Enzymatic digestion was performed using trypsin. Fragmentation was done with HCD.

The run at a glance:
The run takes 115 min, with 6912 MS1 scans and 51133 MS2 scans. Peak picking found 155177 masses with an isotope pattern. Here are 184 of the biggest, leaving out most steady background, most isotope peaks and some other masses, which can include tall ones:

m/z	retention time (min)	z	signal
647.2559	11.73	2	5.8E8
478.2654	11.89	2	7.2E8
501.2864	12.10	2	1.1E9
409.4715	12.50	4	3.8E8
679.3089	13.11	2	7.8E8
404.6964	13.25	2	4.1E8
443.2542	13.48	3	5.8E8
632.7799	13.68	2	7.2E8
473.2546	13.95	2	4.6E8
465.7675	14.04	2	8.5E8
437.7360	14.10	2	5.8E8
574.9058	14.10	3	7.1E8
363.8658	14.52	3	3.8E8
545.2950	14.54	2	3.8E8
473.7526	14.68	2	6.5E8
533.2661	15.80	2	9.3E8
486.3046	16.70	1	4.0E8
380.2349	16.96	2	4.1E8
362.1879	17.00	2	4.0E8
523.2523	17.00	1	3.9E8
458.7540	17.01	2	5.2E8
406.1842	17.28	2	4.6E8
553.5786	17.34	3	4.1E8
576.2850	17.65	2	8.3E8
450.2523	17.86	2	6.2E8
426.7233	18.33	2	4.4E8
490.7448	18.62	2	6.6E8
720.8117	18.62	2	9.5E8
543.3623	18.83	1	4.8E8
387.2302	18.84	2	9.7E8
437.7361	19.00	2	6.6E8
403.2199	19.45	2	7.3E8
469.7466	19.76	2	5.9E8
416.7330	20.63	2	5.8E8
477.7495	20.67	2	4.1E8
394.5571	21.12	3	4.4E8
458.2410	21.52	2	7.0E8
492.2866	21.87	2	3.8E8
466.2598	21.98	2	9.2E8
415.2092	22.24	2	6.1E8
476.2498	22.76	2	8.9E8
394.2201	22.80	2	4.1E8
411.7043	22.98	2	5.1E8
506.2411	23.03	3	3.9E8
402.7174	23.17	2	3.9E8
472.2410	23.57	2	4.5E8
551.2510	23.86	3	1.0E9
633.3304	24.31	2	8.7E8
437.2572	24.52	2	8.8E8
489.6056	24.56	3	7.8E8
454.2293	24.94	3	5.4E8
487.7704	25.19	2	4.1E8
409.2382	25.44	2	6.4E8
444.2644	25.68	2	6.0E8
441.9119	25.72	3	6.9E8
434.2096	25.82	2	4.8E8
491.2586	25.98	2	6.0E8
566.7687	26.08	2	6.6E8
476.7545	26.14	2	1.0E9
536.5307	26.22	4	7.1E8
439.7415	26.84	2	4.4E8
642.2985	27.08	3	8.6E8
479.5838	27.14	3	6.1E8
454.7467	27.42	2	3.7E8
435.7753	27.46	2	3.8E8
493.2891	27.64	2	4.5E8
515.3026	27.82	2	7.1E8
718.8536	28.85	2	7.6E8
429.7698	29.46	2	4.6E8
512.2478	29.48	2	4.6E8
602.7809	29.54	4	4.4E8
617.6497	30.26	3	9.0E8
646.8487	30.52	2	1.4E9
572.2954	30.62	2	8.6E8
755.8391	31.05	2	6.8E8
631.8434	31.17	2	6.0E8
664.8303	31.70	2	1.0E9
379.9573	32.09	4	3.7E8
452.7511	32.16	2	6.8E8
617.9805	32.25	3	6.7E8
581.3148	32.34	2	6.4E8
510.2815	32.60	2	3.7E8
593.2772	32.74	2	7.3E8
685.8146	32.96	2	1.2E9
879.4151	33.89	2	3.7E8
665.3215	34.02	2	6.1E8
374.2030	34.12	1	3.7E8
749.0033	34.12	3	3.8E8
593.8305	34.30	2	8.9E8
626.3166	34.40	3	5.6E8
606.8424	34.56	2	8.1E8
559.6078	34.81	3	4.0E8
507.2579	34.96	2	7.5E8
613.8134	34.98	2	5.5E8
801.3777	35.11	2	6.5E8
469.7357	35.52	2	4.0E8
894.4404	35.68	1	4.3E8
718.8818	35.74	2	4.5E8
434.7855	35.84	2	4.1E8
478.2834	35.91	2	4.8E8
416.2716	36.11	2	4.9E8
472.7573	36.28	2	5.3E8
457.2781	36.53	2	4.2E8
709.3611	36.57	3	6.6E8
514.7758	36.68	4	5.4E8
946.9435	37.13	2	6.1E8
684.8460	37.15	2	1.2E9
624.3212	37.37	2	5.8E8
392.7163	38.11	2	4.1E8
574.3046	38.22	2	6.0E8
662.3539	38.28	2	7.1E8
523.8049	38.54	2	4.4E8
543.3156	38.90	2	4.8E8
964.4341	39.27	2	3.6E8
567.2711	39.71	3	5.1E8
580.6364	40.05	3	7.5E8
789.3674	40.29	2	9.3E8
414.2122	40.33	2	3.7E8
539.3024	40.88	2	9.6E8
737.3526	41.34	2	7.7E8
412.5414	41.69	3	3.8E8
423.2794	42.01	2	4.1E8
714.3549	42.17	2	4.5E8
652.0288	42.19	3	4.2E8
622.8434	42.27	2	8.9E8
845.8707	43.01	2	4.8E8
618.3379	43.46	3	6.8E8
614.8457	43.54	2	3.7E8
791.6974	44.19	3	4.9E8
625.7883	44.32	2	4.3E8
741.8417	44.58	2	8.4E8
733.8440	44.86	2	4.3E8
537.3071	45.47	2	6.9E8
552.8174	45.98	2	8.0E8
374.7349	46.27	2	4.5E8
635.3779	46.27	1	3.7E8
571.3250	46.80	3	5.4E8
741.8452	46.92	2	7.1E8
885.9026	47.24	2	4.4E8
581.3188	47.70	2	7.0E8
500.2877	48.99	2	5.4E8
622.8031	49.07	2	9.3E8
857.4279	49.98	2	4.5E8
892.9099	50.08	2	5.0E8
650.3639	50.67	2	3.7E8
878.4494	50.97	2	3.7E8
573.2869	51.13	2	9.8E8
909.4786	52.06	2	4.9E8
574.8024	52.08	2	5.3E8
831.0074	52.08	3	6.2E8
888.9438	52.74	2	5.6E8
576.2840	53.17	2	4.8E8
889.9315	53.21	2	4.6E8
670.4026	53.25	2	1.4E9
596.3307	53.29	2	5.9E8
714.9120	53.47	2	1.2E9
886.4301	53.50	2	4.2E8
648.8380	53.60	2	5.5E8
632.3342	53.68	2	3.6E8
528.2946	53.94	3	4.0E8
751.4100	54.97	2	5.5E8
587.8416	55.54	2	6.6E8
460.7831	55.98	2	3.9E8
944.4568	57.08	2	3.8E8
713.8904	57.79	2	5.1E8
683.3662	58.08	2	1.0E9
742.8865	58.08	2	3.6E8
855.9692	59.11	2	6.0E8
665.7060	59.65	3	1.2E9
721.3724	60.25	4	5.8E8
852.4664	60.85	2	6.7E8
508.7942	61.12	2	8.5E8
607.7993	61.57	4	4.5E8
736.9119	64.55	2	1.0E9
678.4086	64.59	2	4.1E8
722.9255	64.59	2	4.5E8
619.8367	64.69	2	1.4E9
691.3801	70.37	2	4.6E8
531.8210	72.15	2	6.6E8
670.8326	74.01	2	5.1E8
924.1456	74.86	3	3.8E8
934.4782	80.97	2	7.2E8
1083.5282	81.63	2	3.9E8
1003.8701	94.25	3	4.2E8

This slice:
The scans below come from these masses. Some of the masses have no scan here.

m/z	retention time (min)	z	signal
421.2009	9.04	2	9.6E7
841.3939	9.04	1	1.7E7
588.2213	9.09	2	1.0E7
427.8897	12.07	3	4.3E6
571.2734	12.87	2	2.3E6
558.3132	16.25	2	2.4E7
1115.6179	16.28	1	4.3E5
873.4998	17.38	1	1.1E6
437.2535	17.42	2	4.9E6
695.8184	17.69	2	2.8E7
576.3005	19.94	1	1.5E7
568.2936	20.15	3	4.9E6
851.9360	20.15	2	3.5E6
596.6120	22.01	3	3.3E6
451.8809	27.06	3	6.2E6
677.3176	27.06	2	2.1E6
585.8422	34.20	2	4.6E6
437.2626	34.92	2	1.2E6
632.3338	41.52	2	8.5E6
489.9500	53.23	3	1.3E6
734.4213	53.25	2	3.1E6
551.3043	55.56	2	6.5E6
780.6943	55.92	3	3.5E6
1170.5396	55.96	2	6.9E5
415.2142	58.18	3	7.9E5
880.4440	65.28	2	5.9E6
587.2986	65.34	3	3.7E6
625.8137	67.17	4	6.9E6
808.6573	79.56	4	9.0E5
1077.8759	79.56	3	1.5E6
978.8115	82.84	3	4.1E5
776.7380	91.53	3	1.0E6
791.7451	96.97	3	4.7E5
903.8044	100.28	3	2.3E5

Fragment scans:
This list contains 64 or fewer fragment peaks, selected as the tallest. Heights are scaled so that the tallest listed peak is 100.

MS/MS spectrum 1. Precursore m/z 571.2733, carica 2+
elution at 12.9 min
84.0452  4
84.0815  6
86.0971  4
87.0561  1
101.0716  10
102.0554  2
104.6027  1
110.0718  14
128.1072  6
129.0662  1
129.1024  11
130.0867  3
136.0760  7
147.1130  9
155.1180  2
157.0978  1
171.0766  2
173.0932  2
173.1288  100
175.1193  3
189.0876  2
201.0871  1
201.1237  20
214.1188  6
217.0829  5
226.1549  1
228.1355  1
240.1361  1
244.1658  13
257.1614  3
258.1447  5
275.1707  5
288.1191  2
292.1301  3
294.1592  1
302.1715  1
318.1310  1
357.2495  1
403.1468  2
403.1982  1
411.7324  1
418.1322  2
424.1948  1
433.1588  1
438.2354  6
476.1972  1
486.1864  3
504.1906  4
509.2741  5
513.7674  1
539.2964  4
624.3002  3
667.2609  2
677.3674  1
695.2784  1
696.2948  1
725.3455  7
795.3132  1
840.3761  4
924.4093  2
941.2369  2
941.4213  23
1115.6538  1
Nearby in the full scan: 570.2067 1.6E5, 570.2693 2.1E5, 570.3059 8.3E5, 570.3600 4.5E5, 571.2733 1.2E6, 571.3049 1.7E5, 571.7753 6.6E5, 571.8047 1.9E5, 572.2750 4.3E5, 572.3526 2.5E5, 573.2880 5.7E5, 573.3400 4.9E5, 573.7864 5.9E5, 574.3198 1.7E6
Assignments: 147.1130 = y1+ +K; 275.1707 = y2+ +Q; 438.2354 = y3+ +Y; 509.2741 = y4+ +A; 624.3002 = y5+ +D; 725.3455 = y6+ +T; 840.3761 = y7+ +D; 941.4213 = y8+ +T; 201.1237 = b2+ +TV; 302.1715 = b3+ +T; 129.1024 = y1-H2O+; 130.0867 = y1-NH3+; 257.1614 = y2-H2O+; 258.1447 = y2-NH3+; 173.1288 = a2+; 189.0876 = internal-TD-CO; 217.0829 = internal-TD; 288.1191 = internal-TDA; 292.1301 = internal-YQ; 318.1310 = internal-TDT; 403.1468 = internal-DTDA; 433.1588 = internal-TDTD; 84.0452 = Q-NH3 immonium; 84.0815 = K-NH3 immonium; 101.0716 = Q immonium; 136.0760 = Y immonium
Top hit: TVTDTDAYQK
P(correct): 99%

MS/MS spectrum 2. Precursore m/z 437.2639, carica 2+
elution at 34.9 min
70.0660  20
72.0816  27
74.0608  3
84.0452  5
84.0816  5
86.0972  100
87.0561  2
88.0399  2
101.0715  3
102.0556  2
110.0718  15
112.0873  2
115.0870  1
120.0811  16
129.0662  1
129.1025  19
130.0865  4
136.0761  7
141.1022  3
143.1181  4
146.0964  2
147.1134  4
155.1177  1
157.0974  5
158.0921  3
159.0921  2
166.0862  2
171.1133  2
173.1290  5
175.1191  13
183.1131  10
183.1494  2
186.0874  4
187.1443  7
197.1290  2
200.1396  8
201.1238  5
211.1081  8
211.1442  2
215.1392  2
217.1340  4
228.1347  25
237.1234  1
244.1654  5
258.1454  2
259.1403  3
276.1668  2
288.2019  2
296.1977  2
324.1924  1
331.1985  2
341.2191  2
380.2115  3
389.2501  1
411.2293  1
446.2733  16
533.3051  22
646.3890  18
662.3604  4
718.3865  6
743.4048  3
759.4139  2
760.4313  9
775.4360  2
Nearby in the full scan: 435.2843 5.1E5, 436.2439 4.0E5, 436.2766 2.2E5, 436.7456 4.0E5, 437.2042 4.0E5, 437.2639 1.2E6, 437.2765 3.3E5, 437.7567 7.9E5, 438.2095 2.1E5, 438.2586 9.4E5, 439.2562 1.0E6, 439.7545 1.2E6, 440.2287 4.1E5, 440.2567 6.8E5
Assignments: 175.1191 = y1+ +R; 276.1668 = y2+ +T; 389.2501 = y3+ +L; 446.2733 = y4+ +G; 533.3051 = y5+ +S; 646.3890 = y6+ +L; 760.4313 = y7+ +N; 228.1347 = b2+ +LN; 341.2191 = b3+ +L; 158.0921 = y1-NH3+; 259.1403 = y2-NH3+; 743.4048 = y7-NH3+; 211.1081 = b2-NH3+; 324.1924 = b3-NH3+; 200.1396 = a2+; 143.1181 = internal-GL-CO; 171.1133 = internal-GL; 173.1290 = internal-LS-CO; 183.1131 = internal-LS-H2O; 187.1443 = internal-LT-CO; 197.1290 = internal-LT-H2O; 201.1238 = internal-LS; 215.1392 = internal-LT; 258.1454 = internal-LSG; 74.0608 = T immonium; 86.0972 = L/I immonium; 87.0561 = N immonium; 112.0873 = R-NH3 immonium
Top hit: LNLSGLTR
P(correct): 99%

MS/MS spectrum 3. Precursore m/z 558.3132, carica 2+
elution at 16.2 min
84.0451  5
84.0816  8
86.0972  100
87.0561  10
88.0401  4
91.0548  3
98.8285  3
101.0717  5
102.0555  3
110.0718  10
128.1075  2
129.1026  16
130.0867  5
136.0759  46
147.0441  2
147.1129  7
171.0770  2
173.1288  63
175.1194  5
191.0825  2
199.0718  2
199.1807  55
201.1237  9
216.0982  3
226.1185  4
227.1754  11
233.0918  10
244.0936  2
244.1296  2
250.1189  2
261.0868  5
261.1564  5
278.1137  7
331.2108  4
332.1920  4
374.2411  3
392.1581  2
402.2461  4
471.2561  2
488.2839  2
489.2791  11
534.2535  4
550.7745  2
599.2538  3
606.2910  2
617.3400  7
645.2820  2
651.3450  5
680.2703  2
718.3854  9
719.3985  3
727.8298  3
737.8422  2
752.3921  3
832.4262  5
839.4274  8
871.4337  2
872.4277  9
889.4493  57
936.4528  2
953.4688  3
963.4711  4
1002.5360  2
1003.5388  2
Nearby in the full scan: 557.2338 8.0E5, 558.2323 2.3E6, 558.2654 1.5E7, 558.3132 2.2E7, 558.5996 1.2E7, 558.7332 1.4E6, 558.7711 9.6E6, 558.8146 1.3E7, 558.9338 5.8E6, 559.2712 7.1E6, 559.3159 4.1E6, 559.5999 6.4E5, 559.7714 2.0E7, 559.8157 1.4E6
Assignments: 175.1194 = y1+ +R; 331.2108 = y3+ +GV; 402.2461 = y4+ +A; 489.2791 = y5+ +S; 617.3400 = y6+ +Q; 718.3854 = y7+ +T; 832.4262 = y8+ +N; 889.4493 = y9+ +G; 1002.5360 = y10+ +I; 227.1754 = b2+ +LI; 871.4337 = y9-H2O+; 872.4277 = y9-NH3+; 199.1807 = a2+; 216.0982 = internal-NT; 84.0451 = Q-NH3 immonium; 86.0972 = L/I immonium; 87.0561 = N immonium; 101.0717 = Q immonium; 1003.5388 = y10+ isotope
Top hit: LIGNTQSAGVR
P(correct): 99%

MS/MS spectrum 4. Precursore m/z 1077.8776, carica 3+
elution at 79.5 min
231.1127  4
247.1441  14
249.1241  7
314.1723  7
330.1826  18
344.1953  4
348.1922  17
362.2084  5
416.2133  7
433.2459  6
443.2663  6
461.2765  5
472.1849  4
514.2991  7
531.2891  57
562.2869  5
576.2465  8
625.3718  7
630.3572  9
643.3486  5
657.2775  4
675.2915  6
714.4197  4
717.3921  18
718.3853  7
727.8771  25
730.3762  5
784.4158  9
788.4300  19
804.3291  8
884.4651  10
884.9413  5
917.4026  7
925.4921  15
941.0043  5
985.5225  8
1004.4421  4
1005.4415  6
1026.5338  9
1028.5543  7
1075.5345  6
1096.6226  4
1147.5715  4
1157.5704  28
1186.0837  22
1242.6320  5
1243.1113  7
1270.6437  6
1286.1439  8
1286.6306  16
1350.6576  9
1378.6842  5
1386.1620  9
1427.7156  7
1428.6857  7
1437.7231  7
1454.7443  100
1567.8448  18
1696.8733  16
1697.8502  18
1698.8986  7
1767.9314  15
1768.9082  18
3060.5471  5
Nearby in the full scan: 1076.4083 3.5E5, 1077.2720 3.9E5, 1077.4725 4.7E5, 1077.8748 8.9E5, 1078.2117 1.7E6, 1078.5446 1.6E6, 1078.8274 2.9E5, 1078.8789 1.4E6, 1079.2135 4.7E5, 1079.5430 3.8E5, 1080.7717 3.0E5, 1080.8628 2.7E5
Assignments: 531.2891 = y5+; 630.3572 = y6+ +V; 717.3921 = y7+ +S; 788.4300 = y8+ +A; 925.4921 = y9+ +H; 1026.5338 = y10+ +T; 1157.5704 = y11+ +M; 1270.6437 = y12+ +I; 1454.7443 = y14+ +PS; 727.8771 = y14++; 1567.8448 = y15+ +L; 784.4158 = y15++; 1696.8733 = y16+ +E; 1767.9314 = y17+ +A; 884.4651 = y17++; 941.0043 = y18++ +L; 1186.0837 = y23++; 1242.6320 = y24++ +L; 1286.1439 = y25++ +S; 1350.6576 = y26++ +E; 1386.1620 = y27++ +A; 247.1441 = b2+ +VF; 348.1922 = b3+ +T; 461.2765 = b4+ +L; 1437.7231 = y14-NH3+; 330.1826 = b3-H2O+; 443.2663 = b4-H2O+; 514.2991 = b5-H2O+; 643.3486 = b6-H2O+; 730.3762 = b7-H2O+; 231.1127 = internal-FT-H2O; 249.1241 = internal-FT; 314.1723 = internal-LAE; 344.1953 = internal-FTL-H2O; 362.2084 = internal-FTL; 433.2459 = internal-FTLA
Top hit: VFTLAESLGGC[Carbamidomethyl]ESLAELPSIMTHASVPSATR
P(correct): 99%

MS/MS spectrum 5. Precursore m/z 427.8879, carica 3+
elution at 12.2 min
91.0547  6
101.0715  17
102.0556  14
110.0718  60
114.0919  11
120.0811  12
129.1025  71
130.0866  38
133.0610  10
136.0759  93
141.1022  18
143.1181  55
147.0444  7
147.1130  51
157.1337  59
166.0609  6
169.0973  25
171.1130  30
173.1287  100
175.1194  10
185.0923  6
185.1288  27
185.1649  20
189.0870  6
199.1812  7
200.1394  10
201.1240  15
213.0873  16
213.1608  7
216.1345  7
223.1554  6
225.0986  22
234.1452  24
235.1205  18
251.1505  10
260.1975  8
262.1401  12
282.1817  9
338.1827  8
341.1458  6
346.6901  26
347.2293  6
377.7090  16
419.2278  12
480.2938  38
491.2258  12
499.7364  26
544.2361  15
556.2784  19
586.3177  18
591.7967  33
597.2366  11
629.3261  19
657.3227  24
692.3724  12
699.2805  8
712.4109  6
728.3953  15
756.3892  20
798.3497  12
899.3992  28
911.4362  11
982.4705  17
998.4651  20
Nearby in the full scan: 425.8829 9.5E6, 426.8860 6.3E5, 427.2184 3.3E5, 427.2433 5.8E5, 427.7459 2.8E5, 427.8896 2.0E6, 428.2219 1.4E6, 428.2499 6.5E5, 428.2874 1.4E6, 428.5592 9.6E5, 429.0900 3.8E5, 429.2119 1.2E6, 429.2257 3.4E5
Assignments: none
Top hit: no reliable match

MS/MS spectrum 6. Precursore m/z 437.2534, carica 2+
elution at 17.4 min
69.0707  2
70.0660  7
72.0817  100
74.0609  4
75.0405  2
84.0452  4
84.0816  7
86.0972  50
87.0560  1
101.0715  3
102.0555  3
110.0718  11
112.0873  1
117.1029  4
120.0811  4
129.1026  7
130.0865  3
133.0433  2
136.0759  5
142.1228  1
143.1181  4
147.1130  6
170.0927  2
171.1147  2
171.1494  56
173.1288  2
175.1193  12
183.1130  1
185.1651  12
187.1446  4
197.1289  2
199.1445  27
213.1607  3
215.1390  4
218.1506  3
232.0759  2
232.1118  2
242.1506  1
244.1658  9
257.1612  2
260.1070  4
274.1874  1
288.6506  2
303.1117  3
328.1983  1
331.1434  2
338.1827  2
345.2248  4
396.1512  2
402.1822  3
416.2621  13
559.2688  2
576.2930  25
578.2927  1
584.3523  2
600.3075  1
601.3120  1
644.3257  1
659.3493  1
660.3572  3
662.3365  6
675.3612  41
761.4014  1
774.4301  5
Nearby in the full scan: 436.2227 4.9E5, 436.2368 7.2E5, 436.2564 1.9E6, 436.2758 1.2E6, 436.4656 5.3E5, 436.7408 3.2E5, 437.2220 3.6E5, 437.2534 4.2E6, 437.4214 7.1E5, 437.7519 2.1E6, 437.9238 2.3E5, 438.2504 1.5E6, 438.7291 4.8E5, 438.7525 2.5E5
Assignments: 175.1193 = y1+ +R; 274.1874 = y2+ +V; 345.2248 = y3+ +A; 416.2621 = y4+ +A; 576.2930 = y5+ +C[Carbamidomethyl]; 288.6506 = y5++; 675.3612 = y6+ +V; 338.1827 = y6++; 774.4301 = y7+ +V; 199.1445 = b2+ +VV; 257.1612 = y2-NH3+; 328.1983 = y3-NH3+; 559.2688 = y5-NH3+; 171.1494 = a2+; 143.1181 = internal-AV-CO; 171.1147 = internal-AV; 232.0759 = internal-C[Carbamidomethyl]A; 232.1118 = internal-VC[Carbamidomethyl]-CO; 242.1506 = internal-AAV; 260.1070 = internal-VC[Carbamidomethyl]; 303.1117 = internal-C[Carbamidomethyl]AA; 331.1434 = internal-VC[Carbamidomethyl]A; 402.1822 = internal-VC[Carbamidomethyl]AA; 72.0817 = V immonium; 112.0873 = R-NH3 immonium; 133.0433 = C(cam) immonium
Top hit: VVVC[Carbamidomethyl]AAVR
P(correct): 99%

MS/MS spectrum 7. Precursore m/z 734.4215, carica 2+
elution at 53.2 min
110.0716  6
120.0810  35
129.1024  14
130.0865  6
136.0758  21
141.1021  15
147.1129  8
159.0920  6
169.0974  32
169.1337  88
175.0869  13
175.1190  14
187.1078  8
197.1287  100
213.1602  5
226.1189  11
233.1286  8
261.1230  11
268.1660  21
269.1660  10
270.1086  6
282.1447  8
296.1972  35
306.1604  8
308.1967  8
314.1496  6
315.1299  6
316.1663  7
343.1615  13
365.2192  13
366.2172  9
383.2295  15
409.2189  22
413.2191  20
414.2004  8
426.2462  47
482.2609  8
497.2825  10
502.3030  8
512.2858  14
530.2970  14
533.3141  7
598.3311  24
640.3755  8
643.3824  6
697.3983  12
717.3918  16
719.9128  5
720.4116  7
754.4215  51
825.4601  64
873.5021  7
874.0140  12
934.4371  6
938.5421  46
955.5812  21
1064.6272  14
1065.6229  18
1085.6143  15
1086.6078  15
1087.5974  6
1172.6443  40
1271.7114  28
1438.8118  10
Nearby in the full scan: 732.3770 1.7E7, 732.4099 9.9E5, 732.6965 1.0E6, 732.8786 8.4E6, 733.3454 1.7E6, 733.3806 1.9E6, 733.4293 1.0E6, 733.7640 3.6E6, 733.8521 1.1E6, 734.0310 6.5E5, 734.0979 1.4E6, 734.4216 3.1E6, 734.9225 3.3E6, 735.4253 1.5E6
Assignments: 175.1190 = y1+ +R; 426.2462 = y4+ +PPG; 497.2825 = y5+ +A; 598.3311 = y6+ +T; 697.3983 = y7+ +V; 754.4215 = y8+ +G; 825.4601 = y9+ +A; 938.5421 = y10+ +I; 1085.6143 = y11+ +F; 1172.6443 = y12+ +S; 1271.7114 = y13+ +V; 197.1287 = b2+ +PV; 296.1972 = b3+ +V; 383.2295 = b4+ +S; 530.2970 = b5+ +F; 643.3824 = b6+ +I; 409.2189 = y4-NH3+; 365.2192 = b4-H2O+; 512.2858 = b5-H2O+; 169.1337 = a2+; 502.3030 = a5+; 141.1021 = internal-AP-CO; 169.0974 = internal-AP; 187.1078 = internal-VS; 120.0810 = F immonium
Top hit: PVVSFIAGVTAPPGR
P(correct): 99%

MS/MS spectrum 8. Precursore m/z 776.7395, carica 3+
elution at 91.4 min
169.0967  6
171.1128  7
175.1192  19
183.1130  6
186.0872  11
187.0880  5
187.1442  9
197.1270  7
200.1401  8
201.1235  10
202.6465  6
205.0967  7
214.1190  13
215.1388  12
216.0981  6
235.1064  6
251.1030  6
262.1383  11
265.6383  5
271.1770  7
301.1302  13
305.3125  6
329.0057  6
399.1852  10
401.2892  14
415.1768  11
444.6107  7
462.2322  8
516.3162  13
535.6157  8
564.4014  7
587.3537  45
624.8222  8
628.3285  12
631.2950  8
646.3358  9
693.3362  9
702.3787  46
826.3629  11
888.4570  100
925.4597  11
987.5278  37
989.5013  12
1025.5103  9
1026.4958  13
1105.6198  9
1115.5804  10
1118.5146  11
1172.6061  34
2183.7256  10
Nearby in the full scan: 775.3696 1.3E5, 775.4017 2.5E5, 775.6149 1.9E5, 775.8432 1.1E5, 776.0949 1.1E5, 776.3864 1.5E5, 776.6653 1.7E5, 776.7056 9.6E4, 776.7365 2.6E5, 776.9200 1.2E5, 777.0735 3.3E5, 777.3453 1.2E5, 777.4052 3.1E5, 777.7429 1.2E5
Assignments: 175.1192 = y1+ +R; 401.2892 = y3+ +IL; 516.3162 = y4+ +D; 587.3537 = y5+ +A; 702.3787 = y6+ +D; 888.4570 = y7+ +W; 987.5278 = y8+ +V; 1115.5804 = y9+ +Q; 1172.6061 = y10+ +G; 214.1190 = b2+ +VN; 271.1770 = y2-NH3+; 1025.5103 = b9-H2O+; 1026.4958 = b9-NH3+; 171.1128 = internal-LG; 183.1130 = internal-LS-H2O; 186.0872 = internal-GQ; 187.1442 = internal-LT-CO; 197.1270 = internal-LT-H2O; 201.1235 = internal-LS; 215.1388 = internal-LT; 301.1302 = internal-NW
Top hit: VNWNLSDLTLGQVWDADILR
P(correct): 99%

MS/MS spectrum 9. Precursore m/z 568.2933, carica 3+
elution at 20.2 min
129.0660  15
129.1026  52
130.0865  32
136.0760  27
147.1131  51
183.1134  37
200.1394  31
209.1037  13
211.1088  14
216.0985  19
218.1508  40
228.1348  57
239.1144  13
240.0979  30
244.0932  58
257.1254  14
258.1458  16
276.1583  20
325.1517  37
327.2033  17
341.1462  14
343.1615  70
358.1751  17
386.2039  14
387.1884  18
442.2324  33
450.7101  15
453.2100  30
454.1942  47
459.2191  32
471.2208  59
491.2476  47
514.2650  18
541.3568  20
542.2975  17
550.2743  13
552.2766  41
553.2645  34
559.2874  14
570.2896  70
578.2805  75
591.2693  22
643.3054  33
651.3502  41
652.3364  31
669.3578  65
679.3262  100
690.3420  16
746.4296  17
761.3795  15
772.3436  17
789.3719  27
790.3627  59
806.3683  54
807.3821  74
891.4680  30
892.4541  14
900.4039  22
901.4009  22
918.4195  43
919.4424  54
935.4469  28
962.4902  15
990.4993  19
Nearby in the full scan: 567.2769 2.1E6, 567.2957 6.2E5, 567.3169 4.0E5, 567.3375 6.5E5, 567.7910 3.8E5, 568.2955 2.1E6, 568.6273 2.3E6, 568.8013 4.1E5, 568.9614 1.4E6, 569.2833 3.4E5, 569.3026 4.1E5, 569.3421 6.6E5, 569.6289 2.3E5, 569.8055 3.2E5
Assignments: 147.1131 = y1+ +K; 276.1583 = y2+ +E; 491.2476 = y4+ +SQ; 578.2805 = y5+ +S; 679.3262 = y6+ +T; 807.3821 = y7+ +Q; 935.4469 = y8+ +Q; 228.1348 = b2+ +QV; 471.2208 = b4+ +NE; 570.2896 = b5+ +V; 669.3578 = b6+ +V; 129.1026 = y1-H2O+; 130.0865 = y1-NH3+; 258.1458 = y2-H2O+; 386.2039 = y3-H2O+; 387.1884 = y3-NH3+; 789.3719 = y7-H2O+; 790.3627 = y7-NH3+; 918.4195 = y8-NH3+; 459.2191 = y8-H2O++; 211.1088 = b2-NH3+; 325.1517 = b3-NH3+; 453.2100 = b4-H2O+; 454.1942 = b4-NH3+; 552.2766 = b5-H2O+; 553.2645 = b5-NH3+; 651.3502 = b6-H2O+; 652.3364 = b6-NH3+; 200.1394 = a2+; 542.2975 = a5+; 216.0985 = internal-SQ; 244.0932 = internal-NE; 257.1254 = internal-QQ; 327.2033 = internal-VVQ; 343.1615 = internal-VNE; 358.1751 = internal-QQT; 442.2324 = internal-VNEV
Top hit: QVNEVVVQQTSSQEK
P(correct): 99%

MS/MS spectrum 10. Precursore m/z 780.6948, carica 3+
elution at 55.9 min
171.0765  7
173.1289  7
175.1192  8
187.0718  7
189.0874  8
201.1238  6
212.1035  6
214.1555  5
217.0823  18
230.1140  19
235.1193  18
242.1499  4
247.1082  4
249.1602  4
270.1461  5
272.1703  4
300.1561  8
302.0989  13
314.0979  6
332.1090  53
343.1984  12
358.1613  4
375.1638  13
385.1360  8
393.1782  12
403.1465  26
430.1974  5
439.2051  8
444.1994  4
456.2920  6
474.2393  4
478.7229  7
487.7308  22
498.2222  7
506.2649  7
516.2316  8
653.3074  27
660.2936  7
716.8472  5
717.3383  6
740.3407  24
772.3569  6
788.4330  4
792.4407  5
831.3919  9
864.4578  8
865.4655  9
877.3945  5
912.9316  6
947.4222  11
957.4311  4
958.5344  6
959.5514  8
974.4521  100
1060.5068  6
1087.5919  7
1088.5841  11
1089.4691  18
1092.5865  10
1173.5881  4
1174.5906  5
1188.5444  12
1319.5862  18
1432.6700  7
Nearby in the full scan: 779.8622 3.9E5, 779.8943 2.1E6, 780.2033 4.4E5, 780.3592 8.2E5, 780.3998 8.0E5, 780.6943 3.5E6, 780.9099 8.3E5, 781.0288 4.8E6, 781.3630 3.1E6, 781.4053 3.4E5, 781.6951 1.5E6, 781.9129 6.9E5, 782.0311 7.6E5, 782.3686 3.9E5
Assignments: 175.1192 = y1+ +R; 235.1193 = y3++ +MY; 653.3074 = y5+ +PS; 740.3407 = y6+ +S; 877.3945 = y7+ +H; 439.2051 = y7++; 974.4521 = y8+ +P; 487.7308 = y8++; 1089.4691 = y9+ +D; 1188.5444 = y10+ +V; 1319.5862 = y11+ +M; 660.2936 = y11++; 1432.6700 = y12+ +I; 716.8472 = y12++; 831.3919 = y14++ +TQ; 912.9316 = y15++ +Y; 217.0823 = b2+ +TD; 332.1090 = b3+ +D; 403.1465 = b4+ +A; 516.2316 = b5+ +L; 430.1974 = y7-H2O++; 957.4311 = y8-NH3+; 478.7229 = y8-H2O++; 772.3569 = y13-NH3++; 314.0979 = b3-H2O+; 385.1360 = b4-H2O+; 498.2222 = b5-H2O+; 189.0874 = a2+; 187.0718 = internal-DA; 212.1035 = internal-TQ-H2O; 214.1555 = internal-QI-CO; 230.1140 = internal-TQ; 242.1499 = internal-QI; 300.1561 = internal-DAL; 302.0989 = internal-DDA; 343.1984 = internal-TQI; 375.1638 = internal-YTQ-H2O; 393.1782 = internal-YTQ; 474.2393 = internal-TQIM; 506.2649 = internal-LYTQ
Top hit: TDDALYTQIMVDPHSPSMYR
P(correct): 99%

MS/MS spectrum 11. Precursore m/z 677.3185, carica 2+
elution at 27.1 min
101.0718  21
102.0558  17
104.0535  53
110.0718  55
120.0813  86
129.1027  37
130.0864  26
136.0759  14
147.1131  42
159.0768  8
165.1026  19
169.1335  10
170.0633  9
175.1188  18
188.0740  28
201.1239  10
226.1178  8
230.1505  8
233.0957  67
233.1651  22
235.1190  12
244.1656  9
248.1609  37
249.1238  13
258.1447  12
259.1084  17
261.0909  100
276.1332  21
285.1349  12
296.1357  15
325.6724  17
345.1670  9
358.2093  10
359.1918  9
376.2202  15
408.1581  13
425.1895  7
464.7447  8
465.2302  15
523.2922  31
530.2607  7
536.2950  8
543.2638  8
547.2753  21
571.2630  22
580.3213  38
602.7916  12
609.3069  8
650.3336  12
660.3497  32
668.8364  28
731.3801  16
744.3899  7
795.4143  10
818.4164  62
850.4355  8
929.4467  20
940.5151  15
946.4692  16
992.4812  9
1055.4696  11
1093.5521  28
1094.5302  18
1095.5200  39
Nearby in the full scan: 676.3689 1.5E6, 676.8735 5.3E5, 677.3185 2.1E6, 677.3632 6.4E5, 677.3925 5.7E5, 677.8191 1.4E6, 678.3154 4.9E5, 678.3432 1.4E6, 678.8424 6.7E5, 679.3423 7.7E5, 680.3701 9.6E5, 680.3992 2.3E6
Assignments: 147.1131 = y1+ +K; 248.1609 = y2+ +T; 376.2202 = y3+ +Q; 523.2922 = y4+ +F; 660.3497 = y5+ +H; 731.3801 = y6+ +A; 818.4164 = y7+ +S; 946.4692 = y8+ +Q; 1093.5521 = y9+ +F; 547.2753 = y9++; 261.0909 = b2+ +ME; 408.1581 = b3+ +F; 129.1027 = y1-H2O+; 130.0864 = y1-NH3+; 230.1505 = y2-H2O+; 358.2093 = y3-H2O+; 359.1918 = y3-NH3+; 929.4467 = y8-NH3+; 465.2302 = y8-NH3++; 602.7916 = y10-H2O++; 233.0957 = a2+; 159.0768 = internal-SA; 276.1332 = internal-FQ; 285.1349 = internal-HF; 296.1357 = internal-SAH; 101.0718 = Q immonium; 102.0558 = E immonium; 104.0535 = M immonium; 110.0718 = H immonium; 120.0813 = F immonium
Top hit: MEFQSAHFQTK
P(correct): 99%

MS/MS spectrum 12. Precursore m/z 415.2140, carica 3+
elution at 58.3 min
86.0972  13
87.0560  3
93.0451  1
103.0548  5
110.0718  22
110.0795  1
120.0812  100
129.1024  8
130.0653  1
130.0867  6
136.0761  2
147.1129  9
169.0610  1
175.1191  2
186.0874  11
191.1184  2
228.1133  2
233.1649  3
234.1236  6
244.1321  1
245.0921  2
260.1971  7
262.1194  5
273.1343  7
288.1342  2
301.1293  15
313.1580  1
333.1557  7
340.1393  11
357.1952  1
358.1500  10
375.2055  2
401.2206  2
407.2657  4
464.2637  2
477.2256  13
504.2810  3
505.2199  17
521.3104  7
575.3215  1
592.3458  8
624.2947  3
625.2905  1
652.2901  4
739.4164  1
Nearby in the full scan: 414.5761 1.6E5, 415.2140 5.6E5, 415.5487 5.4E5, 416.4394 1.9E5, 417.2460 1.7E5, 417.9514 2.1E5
Assignments: 147.1129 = y1+ +K; 260.1971 = y2+ +L; 407.2657 = y3+ +F; 521.3104 = y4+ +N; 592.3458 = y5+ +A; 739.4164 = y6+ +F; 301.1293 = b2+ +HY; 358.1500 = b3+ +G; 505.2199 = b4+ +F; 652.2901 = b5+ +F; 129.1024 = y1-H2O+; 130.0867 = y1-NH3+; 504.2810 = y4-NH3+; 575.3215 = y5-NH3+; 340.1393 = b3-H2O+; 273.1343 = a2+; 477.2256 = a4+; 624.2947 = a5+; 186.0874 = internal-AN; 234.1236 = internal-NF-CO; 262.1194 = internal-NF; 333.1557 = internal-FAN; 375.2055 = internal-NFL; 86.0972 = L/I immonium; 87.0560 = N immonium; 110.0718 = H immonium; 120.0812 = F immonium; 136.0761 = Y immonium
Top hit: HYGFFANFLK
P(correct): 99%

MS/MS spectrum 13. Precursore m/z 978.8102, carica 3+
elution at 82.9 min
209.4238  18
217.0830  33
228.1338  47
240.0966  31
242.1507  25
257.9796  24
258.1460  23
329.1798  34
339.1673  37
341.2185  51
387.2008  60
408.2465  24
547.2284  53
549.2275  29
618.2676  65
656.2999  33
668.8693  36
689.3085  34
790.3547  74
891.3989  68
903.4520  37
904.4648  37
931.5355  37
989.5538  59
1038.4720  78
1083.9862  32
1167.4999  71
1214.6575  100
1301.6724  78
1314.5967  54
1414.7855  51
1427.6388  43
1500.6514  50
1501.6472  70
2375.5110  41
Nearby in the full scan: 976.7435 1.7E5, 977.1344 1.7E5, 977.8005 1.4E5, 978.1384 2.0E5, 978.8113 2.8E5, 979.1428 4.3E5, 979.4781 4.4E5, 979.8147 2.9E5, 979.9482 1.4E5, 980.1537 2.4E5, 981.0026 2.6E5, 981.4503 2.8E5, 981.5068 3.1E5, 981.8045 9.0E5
Assignments: 387.2008 = y3+ +PDR; 547.2284 = y4+ +C[Carbamidomethyl]; 618.2676 = y5+ +A; 689.3085 = y6+ +A; 790.3547 = y7+ +T; 891.3989 = y8+ +T; 1038.4720 = y9+ +F; 1167.4999 = y10+ +E; 1314.5967 = y11+ +F; 1500.6514 = y13+ +AD; 228.1338 = b2+ +NL; 341.2185 = b3+ +I; 931.5355 = b9+; 242.1507 = internal-AVA; 258.1460 = internal-GLS; 1501.6472 = y13+ isotope
Top hit: NLIPHGLSVMTTAVADFEFTTAAC[Carbamidomethyl]PDR
P(correct): 99%

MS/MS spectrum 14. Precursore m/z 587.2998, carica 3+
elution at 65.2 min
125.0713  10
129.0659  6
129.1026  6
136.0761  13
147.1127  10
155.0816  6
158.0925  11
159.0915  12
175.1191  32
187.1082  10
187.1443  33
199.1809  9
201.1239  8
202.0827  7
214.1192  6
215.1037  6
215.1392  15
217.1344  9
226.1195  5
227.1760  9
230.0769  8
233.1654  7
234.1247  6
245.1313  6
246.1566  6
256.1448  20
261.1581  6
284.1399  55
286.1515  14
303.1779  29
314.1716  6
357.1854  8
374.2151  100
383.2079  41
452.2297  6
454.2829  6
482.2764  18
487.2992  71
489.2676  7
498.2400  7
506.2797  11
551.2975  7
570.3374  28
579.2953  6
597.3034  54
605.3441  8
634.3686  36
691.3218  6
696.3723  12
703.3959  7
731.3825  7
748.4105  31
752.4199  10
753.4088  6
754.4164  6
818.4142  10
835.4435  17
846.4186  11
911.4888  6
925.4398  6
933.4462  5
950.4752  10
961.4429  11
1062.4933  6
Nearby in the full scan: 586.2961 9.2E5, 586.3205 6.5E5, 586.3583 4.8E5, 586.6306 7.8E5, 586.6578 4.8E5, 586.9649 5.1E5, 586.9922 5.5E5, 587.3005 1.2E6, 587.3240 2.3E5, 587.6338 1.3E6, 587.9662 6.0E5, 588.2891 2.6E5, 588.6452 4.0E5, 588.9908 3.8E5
Assignments: 175.1191 = y1+ +R; 246.1566 = y2+ +A; 303.1779 = y3+ +G; 374.2151 = y4+ +A; 487.2992 = y5+ +L; 634.3686 = y6+ +F; 748.4105 = y7+ +N; 835.4435 = y8+ +S; 950.4752 = y9+ +D; 284.1399 = b2+ +PW; 383.2079 = b3+ +V; 482.2764 = b4+ +V; 597.3034 = b5+ +D; 696.3723 = b6+ +V; 925.4398 = b8+ +ND; 158.0925 = y1-NH3+; 286.1515 = y3-NH3+; 357.1854 = y4-NH3+; 731.3825 = y7-NH3+; 818.4142 = y8-NH3+; 933.4462 = y9-NH3+; 579.2953 = b5-H2O+; 256.1448 = a2+; 454.2829 = a4+; 129.0659 = internal-AG; 187.1082 = internal-VD-CO; 202.0827 = internal-SN; 214.1192 = internal-VN; 215.1037 = internal-VD; 230.0769 = internal-ND; 233.1654 = internal-FL-CO; 261.1581 = internal-FL; 314.1716 = internal-VVD; 159.0915 = W immonium
Top hit: PWVVDVNDSNFLAGAR
P(correct): 99%

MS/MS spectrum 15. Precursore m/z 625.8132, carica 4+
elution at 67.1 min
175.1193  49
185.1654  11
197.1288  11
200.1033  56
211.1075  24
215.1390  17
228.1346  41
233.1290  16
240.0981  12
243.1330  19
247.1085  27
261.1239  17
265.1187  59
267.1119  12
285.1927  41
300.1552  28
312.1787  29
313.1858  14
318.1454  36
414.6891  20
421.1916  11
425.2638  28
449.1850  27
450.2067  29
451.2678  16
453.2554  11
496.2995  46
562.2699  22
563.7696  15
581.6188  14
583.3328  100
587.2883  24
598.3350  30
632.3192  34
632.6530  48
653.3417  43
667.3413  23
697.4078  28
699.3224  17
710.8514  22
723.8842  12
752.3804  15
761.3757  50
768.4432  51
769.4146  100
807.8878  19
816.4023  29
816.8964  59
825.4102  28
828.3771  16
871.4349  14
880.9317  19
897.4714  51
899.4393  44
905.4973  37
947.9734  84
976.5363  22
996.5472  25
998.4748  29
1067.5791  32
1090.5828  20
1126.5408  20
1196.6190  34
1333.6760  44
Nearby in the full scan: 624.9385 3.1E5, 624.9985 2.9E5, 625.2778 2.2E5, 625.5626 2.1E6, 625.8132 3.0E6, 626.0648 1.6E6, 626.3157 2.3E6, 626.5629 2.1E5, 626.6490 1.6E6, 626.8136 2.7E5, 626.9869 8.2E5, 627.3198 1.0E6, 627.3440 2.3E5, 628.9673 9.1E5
Assignments: 175.1193 = y1+ +R; 312.1787 = y2+ +H; 425.2638 = y3+ +I; 496.2995 = y4+ +A; 583.3328 = y5+ +S; 769.4146 = y6+ +W; 897.4714 = y7+ +Q; 996.5472 = y8+ +V; 1067.5791 = y9+ +A; 1196.6190 = y10+ +E; 1333.6760 = y11+ +H; 667.3413 = y11++; 723.8842 = y12++ +I; 947.9734 = y16++; 632.3192 = y16+++; 200.1033 = b3+ +AAG; 313.1858 = b4+ +I; 752.3804 = y6-NH3+; 587.2883 = b6-H2O+; 285.1927 = a4+; 215.1390 = internal-IE-CO; 228.1346 = internal-VQ; 233.1290 = internal-YP-CO; 243.1330 = internal-IE; 261.1239 = internal-YP; 300.1552 = internal-GIE; 318.1454 = internal-YPG; 449.1850 = internal-PGYM; 562.2699 = internal-PGYMI; 632.6530 = y16+++ isotope
Top hit: AAGIEYPGYMIHEAVQWSAIHR selected as M+1
P(correct): 99%

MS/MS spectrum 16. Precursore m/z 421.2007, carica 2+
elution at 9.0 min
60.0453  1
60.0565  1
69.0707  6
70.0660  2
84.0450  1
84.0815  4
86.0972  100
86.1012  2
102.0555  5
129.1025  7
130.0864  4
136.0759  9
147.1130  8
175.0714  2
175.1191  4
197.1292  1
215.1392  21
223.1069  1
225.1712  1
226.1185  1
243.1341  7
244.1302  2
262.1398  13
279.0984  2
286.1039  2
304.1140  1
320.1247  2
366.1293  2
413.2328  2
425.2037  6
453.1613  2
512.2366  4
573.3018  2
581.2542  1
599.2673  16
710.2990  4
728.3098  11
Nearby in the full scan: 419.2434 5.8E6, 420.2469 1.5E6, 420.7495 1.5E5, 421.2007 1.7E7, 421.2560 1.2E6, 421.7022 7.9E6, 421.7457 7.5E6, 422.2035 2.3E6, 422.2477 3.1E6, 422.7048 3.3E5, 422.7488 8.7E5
Assignments: 147.1130 = y1+ +K; 262.1398 = y2+ +D; 425.2037 = y3+ +Y; 512.2366 = y4+ +S; 599.2673 = y5+ +S; 728.3098 = y6+ +E; 243.1341 = b2+ +IE; 129.1025 = y1-H2O+; 130.0864 = y1-NH3+; 244.1302 = y2-H2O+; 581.2542 = y5-H2O+; 710.2990 = y6-H2O+; 215.1392 = a2+; 175.0714 = internal-SS; 279.0984 = internal-YD; 286.1039 = internal-ESS-H2O; 304.1140 = internal-ESS; 366.1293 = internal-SYD; 453.1613 = internal-SSYD; 60.0453 = S immonium; 84.0450 = E-H2O immonium; 84.0815 = K-NH3 immonium; 86.0972 = L/I immonium; 102.0555 = E immonium; 136.0759 = Y immonium
Top hit: IESSYDK
P(correct): 99%

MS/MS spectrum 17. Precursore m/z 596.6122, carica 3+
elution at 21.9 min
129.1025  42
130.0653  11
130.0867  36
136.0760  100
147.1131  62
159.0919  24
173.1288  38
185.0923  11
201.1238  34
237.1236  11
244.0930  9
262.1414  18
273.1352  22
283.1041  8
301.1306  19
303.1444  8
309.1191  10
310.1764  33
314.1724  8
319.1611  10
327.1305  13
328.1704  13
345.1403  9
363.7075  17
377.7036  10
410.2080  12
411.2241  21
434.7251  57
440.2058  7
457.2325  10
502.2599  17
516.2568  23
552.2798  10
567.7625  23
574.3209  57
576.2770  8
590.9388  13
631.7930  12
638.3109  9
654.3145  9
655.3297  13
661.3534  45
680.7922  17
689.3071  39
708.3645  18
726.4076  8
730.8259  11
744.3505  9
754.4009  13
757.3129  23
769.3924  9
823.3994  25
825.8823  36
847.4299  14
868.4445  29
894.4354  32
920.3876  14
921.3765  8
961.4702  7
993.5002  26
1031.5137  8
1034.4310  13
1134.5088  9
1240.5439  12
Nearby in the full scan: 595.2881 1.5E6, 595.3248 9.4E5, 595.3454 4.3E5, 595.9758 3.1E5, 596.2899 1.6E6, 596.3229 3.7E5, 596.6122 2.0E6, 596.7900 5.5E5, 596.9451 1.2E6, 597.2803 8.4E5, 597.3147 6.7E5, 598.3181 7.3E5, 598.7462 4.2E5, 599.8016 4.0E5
Assignments: 147.1131 = y1+ +K; 310.1764 = y2+ +Y; 411.2241 = y3+ +T; 654.3145 = y5+ +QD; 757.3129 = y6+ +C; 920.3876 = y7+ +Y; 1034.4310 = y8+ +N; 744.3505 = y12++; 825.8823 = y13++ +Y; 301.1306 = b2+ +HY; 457.2325 = b3+ +R; 655.3297 = b5+ +PT; 328.1704 = b5++; 754.4009 = b6+ +V; 377.7036 = b6++; 868.4445 = b7+ +N; 434.7251 = b7++; 1031.5137 = b8+ +Y; 516.2568 = b8++; 1134.5088 = b9+ +C; 567.7625 = b9++; 631.7930 = b10++ +Q; 689.3071 = b11++ +D; 129.1025 = y1-H2O+; 130.0867 = y1-NH3+; 440.2058 = b3-NH3+; 638.3109 = b5-NH3+; 319.1611 = b5-H2O++; 680.7922 = b11-NH3++; 730.8259 = b12-H2O++; 273.1352 = a2+; 726.4076 = a6+; 590.9388 = precursor-NH3+++; 173.1288 = internal-TV-CO; 201.1238 = internal-TV; 244.0930 = internal-QD; 327.1305 = internal-QDT-H2O; 345.1403 = internal-QDT; 136.0760 = Y immonium
Top hit: HYRPTVNYCQDTYK
P(correct): 99%

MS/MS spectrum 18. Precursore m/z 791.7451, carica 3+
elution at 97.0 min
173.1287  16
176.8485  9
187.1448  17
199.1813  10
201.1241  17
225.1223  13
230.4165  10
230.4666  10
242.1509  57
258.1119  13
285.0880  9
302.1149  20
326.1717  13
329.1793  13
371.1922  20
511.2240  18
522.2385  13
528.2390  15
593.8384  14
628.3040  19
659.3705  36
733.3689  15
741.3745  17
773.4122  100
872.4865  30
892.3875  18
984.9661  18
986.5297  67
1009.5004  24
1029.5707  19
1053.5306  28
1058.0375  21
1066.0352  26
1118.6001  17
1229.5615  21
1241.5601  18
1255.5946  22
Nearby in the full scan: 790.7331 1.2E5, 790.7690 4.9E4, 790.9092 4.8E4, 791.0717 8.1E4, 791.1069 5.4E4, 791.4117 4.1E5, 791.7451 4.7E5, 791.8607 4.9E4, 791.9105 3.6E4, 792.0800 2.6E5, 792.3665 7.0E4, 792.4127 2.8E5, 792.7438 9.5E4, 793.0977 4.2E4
Assignments: none
Top hit: none found

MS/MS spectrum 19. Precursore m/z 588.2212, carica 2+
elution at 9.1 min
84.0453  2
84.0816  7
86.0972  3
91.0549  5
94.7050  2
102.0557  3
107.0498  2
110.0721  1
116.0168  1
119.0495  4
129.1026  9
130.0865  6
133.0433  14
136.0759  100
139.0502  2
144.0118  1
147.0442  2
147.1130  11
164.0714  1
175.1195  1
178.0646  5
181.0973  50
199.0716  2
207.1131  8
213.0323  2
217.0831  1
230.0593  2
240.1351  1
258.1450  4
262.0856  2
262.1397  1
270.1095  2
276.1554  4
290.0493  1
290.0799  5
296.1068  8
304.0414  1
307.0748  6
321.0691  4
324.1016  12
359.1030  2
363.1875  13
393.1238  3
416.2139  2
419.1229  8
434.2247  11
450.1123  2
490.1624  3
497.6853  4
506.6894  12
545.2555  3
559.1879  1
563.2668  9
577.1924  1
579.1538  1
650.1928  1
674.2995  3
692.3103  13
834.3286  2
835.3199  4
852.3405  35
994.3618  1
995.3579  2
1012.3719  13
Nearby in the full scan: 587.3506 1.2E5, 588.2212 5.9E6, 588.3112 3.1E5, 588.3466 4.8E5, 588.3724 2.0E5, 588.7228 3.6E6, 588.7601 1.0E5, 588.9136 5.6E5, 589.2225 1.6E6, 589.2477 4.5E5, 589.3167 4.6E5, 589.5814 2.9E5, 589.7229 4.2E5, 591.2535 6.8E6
Assignments: 147.1130 = y1+ +K; 276.1554 = y2+ +E; 363.1875 = y3+ +S; 434.2247 = y4+ +A; 563.2668 = y5+ +E; 692.3103 = y6+ +E; 852.3405 = y7+ +C[Carbamidomethyl]; 1012.3719 = y8+ +C[Carbamidomethyl]; 506.6894 = y8++; 324.1016 = b2+ +YC[Carbamidomethyl]; 129.1026 = y1-H2O+; 130.0865 = y1-NH3+; 258.1450 = y2-H2O+; 416.2139 = y4-H2O+; 545.2555 = y5-H2O+; 674.2995 = y6-H2O+; 834.3286 = y7-H2O+; 835.3199 = y7-NH3+; 994.3618 = y8-H2O+; 497.6853 = y8-H2O++; 296.1068 = a2+; 199.0716 = internal-SE-H2O; 217.0831 = internal-SE; 262.0856 = internal-C[Carbamidomethyl]E-CO; 290.0799 = internal-C[Carbamidomethyl]E; 321.0691 = internal-C[Carbamidomethyl]C[Carbamidomethyl]; 419.1229 = internal-C[Carbamidomethyl]EE; 450.1123 = internal-C[Carbamidomethyl]C[Carbamidomethyl]E; 490.1624 = internal-C[Carbamidomethyl]EEA; 579.1538 = internal-C[Carbamidomethyl]C[Carbamidomethyl]EE; 84.0453 = E-H2O immonium; 84.0816 = K-NH3 immonium; 102.0557 = E immonium; 133.0433 = C(cam) immonium; 136.0759 = Y immonium
Top hit: YC[Carbamidomethyl]C[Carbamidomethyl]EEASEK
P(correct): 99%

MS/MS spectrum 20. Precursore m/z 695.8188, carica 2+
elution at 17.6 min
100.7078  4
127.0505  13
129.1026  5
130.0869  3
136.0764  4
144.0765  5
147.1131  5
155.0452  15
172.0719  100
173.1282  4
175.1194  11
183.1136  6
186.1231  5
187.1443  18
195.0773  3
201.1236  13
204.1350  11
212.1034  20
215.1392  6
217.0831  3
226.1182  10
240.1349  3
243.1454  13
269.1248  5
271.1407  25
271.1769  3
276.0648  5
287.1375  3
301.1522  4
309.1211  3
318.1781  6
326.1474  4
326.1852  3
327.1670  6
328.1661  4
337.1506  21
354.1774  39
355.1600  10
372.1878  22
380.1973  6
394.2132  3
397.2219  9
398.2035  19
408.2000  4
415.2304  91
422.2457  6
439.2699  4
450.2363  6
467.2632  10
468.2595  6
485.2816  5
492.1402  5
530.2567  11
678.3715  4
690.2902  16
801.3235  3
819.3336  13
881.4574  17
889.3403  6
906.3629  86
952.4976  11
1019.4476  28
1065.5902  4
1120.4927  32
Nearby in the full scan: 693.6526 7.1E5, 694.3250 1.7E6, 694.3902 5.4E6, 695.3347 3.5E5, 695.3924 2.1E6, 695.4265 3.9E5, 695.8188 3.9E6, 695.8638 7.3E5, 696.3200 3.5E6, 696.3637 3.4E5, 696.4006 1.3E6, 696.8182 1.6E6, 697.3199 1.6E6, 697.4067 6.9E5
Assignments: 147.1131 = y1+ +K; 204.1350 = y2+ +G; 318.1781 = y3+ +N; 415.2304 = y4+ +P; 530.2567 = y5+ +D; 690.2902 = y6+ +C[Carbamidomethyl]; 819.3336 = y7+ +E; 906.3629 = y8+ +S; 1019.4476 = y9+ +I; 1120.4927 = y10+ +T; 172.0719 = b2+ +GN; 271.1407 = b3+ +V; 372.1878 = b4+ +T; 129.1026 = y1-H2O+; 130.0869 = y1-NH3+; 186.1231 = y2-H2O+; 301.1522 = y3-NH3+; 397.2219 = y4-H2O+; 398.2035 = y4-NH3+; 801.3235 = y7-H2O+; 889.3403 = y8-NH3+; 155.0452 = b2-NH3+; 354.1774 = b4-H2O+; 355.1600 = b4-NH3+; 467.2632 = b5-H2O+; 144.0765 = a2+; 243.1454 = a3+; 173.1282 = internal-VT-CO; 183.1136 = internal-VT-H2O; 187.1443 = internal-TI-CO; 201.1236 = internal-VT; 212.1034 = internal-PN; 215.1392 = internal-TI; 217.0831 = internal-SE; 269.1248 = internal-PNG; 276.0648 = internal-C[Carbamidomethyl]D; 492.1402 = internal-SEC[Carbamidomethyl]D
Top hit: GNVTISEC[Carbamidomethyl]DPNGK
P(correct): 99%

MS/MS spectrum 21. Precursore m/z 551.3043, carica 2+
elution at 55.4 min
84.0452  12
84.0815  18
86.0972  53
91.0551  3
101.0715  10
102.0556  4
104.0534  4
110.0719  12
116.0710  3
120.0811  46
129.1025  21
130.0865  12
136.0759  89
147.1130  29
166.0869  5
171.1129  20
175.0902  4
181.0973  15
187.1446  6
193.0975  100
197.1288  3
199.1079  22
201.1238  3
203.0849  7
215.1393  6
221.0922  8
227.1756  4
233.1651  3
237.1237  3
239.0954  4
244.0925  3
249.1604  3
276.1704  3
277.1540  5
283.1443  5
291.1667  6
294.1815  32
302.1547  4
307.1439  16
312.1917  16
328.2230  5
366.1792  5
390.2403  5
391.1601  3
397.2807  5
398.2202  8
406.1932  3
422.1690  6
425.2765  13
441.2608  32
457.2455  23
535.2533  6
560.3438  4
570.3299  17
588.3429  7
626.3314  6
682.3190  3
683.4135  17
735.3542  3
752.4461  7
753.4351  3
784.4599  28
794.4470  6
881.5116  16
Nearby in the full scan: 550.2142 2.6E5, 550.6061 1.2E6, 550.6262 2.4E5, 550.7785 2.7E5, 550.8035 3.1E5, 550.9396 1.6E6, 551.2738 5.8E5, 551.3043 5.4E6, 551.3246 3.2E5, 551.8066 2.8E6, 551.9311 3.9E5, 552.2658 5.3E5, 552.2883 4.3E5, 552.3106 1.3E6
Assignments: 147.1130 = y1+ +K; 294.1815 = y2+ +F; 457.2455 = y3+ +Y; 570.3299 = y4+ +L; 683.4135 = y5+ +I; 784.4599 = y6+ +T; 881.5116 = y7+ +P; 441.2608 = y7++; 221.0922 = b2+ +GY; 129.1025 = y1-H2O+; 130.0865 = y1-NH3+; 276.1704 = y2-H2O+; 277.1540 = y2-NH3+; 203.0849 = b2-H2O+; 193.0975 = a2+; 171.1129 = internal-PT-CO; 181.0973 = internal-PT-H2O; 187.1446 = internal-TI-CO; 197.1288 = internal-TI-H2O; 199.1079 = internal-PT; 215.1393 = internal-TI; 227.1756 = internal-IL; 312.1917 = internal-PTI; 328.2230 = internal-TIL; 390.2403 = internal-ILY; 425.2765 = internal-PTIL; 588.3429 = internal-PTILY; 84.0815 = K-NH3 immonium; 86.0972 = L/I immonium; 120.0811 = F immonium; 136.0759 = Y immonium
Top hit: GYPTILYFK
P(correct): 99%
Probably mixed in: LFHLDPSGTFIDC[Carbamidomethyl]K (3+, m/z 550.61): 307.1439 = y2+; 398.2202 = b3+; 422.1690 = y3+; 535.2533 = y4+; 626.3314 = b5+; 682.3190 = y5+

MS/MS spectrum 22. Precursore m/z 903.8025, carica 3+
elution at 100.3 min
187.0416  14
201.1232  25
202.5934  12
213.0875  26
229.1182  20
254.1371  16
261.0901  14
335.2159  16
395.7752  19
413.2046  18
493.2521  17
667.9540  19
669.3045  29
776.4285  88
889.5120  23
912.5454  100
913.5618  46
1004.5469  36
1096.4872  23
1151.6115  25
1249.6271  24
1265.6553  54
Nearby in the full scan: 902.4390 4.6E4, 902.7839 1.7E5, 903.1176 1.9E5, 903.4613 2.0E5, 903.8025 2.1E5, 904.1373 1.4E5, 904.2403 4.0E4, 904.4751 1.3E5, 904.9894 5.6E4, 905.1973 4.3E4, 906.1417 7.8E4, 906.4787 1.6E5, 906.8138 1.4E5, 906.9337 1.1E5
Assignments: 776.4285 = y6+; 889.5120 = y7+ +L; 1004.5469 = y8+ +D; 1151.6115 = y9+ +F; 1265.6553 = y10+ +N; 229.1182 = b2+ +EV; 669.3045 = b6+; 201.1232 = a2+; 213.0875 = internal-DP
Top hit: EVDPDIITGYNILNFDLPYILDR selected as M+1
P(correct): 90%

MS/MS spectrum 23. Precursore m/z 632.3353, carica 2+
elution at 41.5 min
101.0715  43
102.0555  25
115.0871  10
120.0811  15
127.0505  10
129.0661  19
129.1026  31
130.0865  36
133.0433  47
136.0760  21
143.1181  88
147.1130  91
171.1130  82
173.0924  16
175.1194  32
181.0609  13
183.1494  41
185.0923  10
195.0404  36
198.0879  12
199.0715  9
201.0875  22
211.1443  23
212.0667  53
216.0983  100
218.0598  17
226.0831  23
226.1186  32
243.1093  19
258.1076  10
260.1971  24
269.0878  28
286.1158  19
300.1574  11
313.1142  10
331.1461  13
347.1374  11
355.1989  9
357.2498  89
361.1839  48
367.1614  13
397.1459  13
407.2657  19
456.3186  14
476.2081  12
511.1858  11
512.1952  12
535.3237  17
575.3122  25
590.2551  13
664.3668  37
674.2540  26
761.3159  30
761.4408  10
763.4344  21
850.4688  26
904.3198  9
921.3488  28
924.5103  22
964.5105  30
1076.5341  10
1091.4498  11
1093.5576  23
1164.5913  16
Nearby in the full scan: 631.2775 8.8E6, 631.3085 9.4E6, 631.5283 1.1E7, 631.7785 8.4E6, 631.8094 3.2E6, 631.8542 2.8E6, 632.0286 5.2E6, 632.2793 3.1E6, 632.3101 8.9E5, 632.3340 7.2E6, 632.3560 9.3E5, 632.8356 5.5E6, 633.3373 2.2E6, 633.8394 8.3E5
Assignments: 147.1130 = y1+ +K; 260.1971 = y2+ +I; 407.2657 = y3+ +F; 535.3237 = y4+ +Q; 664.3668 = y5+ +E; 763.4344 = y6+ +V; 850.4688 = y7+ +S; 964.5105 = y8+ +N; 1093.5576 = y9+ +E; 1164.5913 = y10+ +A; 171.1130 = b2+ +VA; 300.1574 = b3+ +E; 129.1026 = y1-H2O+; 130.0865 = y1-NH3+; 1076.5341 = y9-NH3+; 143.1181 = a2+; 101.0715 = Q immonium; 102.0555 = E immonium; 120.0811 = F immonium
Top hit: VAENSVEQFIK
P(correct): 99%
Probably mixed in: TNMPSVASQNQLC[Carbamidomethyl]GLC[Carbamidomethyl]GNNDGER (4+, m/z 631.28): 175.1194 = y1+; 216.0983 = b2+; 347.1374 = b3+; 361.1839 = y3+; 476.2081 = y4+; 590.2551 = y5+; 761.3159 = y7+; 921.3488 = y8+; 1091.4498 = y10+

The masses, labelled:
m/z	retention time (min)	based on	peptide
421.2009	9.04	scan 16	IESSYDK
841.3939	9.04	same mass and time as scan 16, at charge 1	IESSYDK
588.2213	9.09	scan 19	YC[Carbamidomethyl]C[Carbamidomethyl]EEASEK
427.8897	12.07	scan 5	unknown
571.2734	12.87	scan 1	TVTDTDAYQK
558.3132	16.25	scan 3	LIGNTQSAGVR
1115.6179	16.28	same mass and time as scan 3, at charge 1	LIGNTQSAGVR
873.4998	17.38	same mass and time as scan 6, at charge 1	VVVC[Carbamidomethyl]AAVR
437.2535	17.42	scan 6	VVVC[Carbamidomethyl]AAVR
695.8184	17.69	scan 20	GNVTISEC[Carbamidomethyl]DPNGK
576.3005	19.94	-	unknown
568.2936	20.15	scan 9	QVNEVVVQQTSSQEK
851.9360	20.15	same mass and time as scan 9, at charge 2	QVNEVVVQQTSSQEK
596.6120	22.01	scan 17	HYRPTVNYCQDTYK
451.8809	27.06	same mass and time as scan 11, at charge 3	MEFQSAHFQTK
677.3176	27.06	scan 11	MEFQSAHFQTK
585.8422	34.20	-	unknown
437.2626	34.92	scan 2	LNLSGLTR
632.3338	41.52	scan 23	VAENSVEQFIK
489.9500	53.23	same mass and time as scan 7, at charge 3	PVVSFIAGVTAPPGR
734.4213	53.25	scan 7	PVVSFIAGVTAPPGR
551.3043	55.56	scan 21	GYPTILYFK
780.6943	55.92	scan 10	TDDALYTQIMVDPHSPSMYR
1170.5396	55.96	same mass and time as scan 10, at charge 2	TDDALYTQIMVDPHSPSMYR
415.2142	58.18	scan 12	HYGFFANFLK
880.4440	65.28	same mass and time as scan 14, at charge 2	PWVVDVNDSNFLAGAR
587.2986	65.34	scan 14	PWVVDVNDSNFLAGAR
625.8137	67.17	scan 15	AAGIEYPGYMIHEAVQWSAIHR selected as M+1
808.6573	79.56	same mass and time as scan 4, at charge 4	VFTLAESLGGC[Carbamidomethyl]ESLAELPSIMTHASVPSATR
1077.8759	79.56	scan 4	VFTLAESLGGC[Carbamidomethyl]ESLAELPSIMTHASVPSATR
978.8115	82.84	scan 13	NLIPHGLSVMTTAVADFEFTTAAC[Carbamidomethyl]PDR
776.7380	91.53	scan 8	VNWNLSDLTLGQVWDADILR
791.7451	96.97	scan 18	unknown
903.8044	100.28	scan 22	EVDPDIITGYNILNFDLPYILDR selected as M+1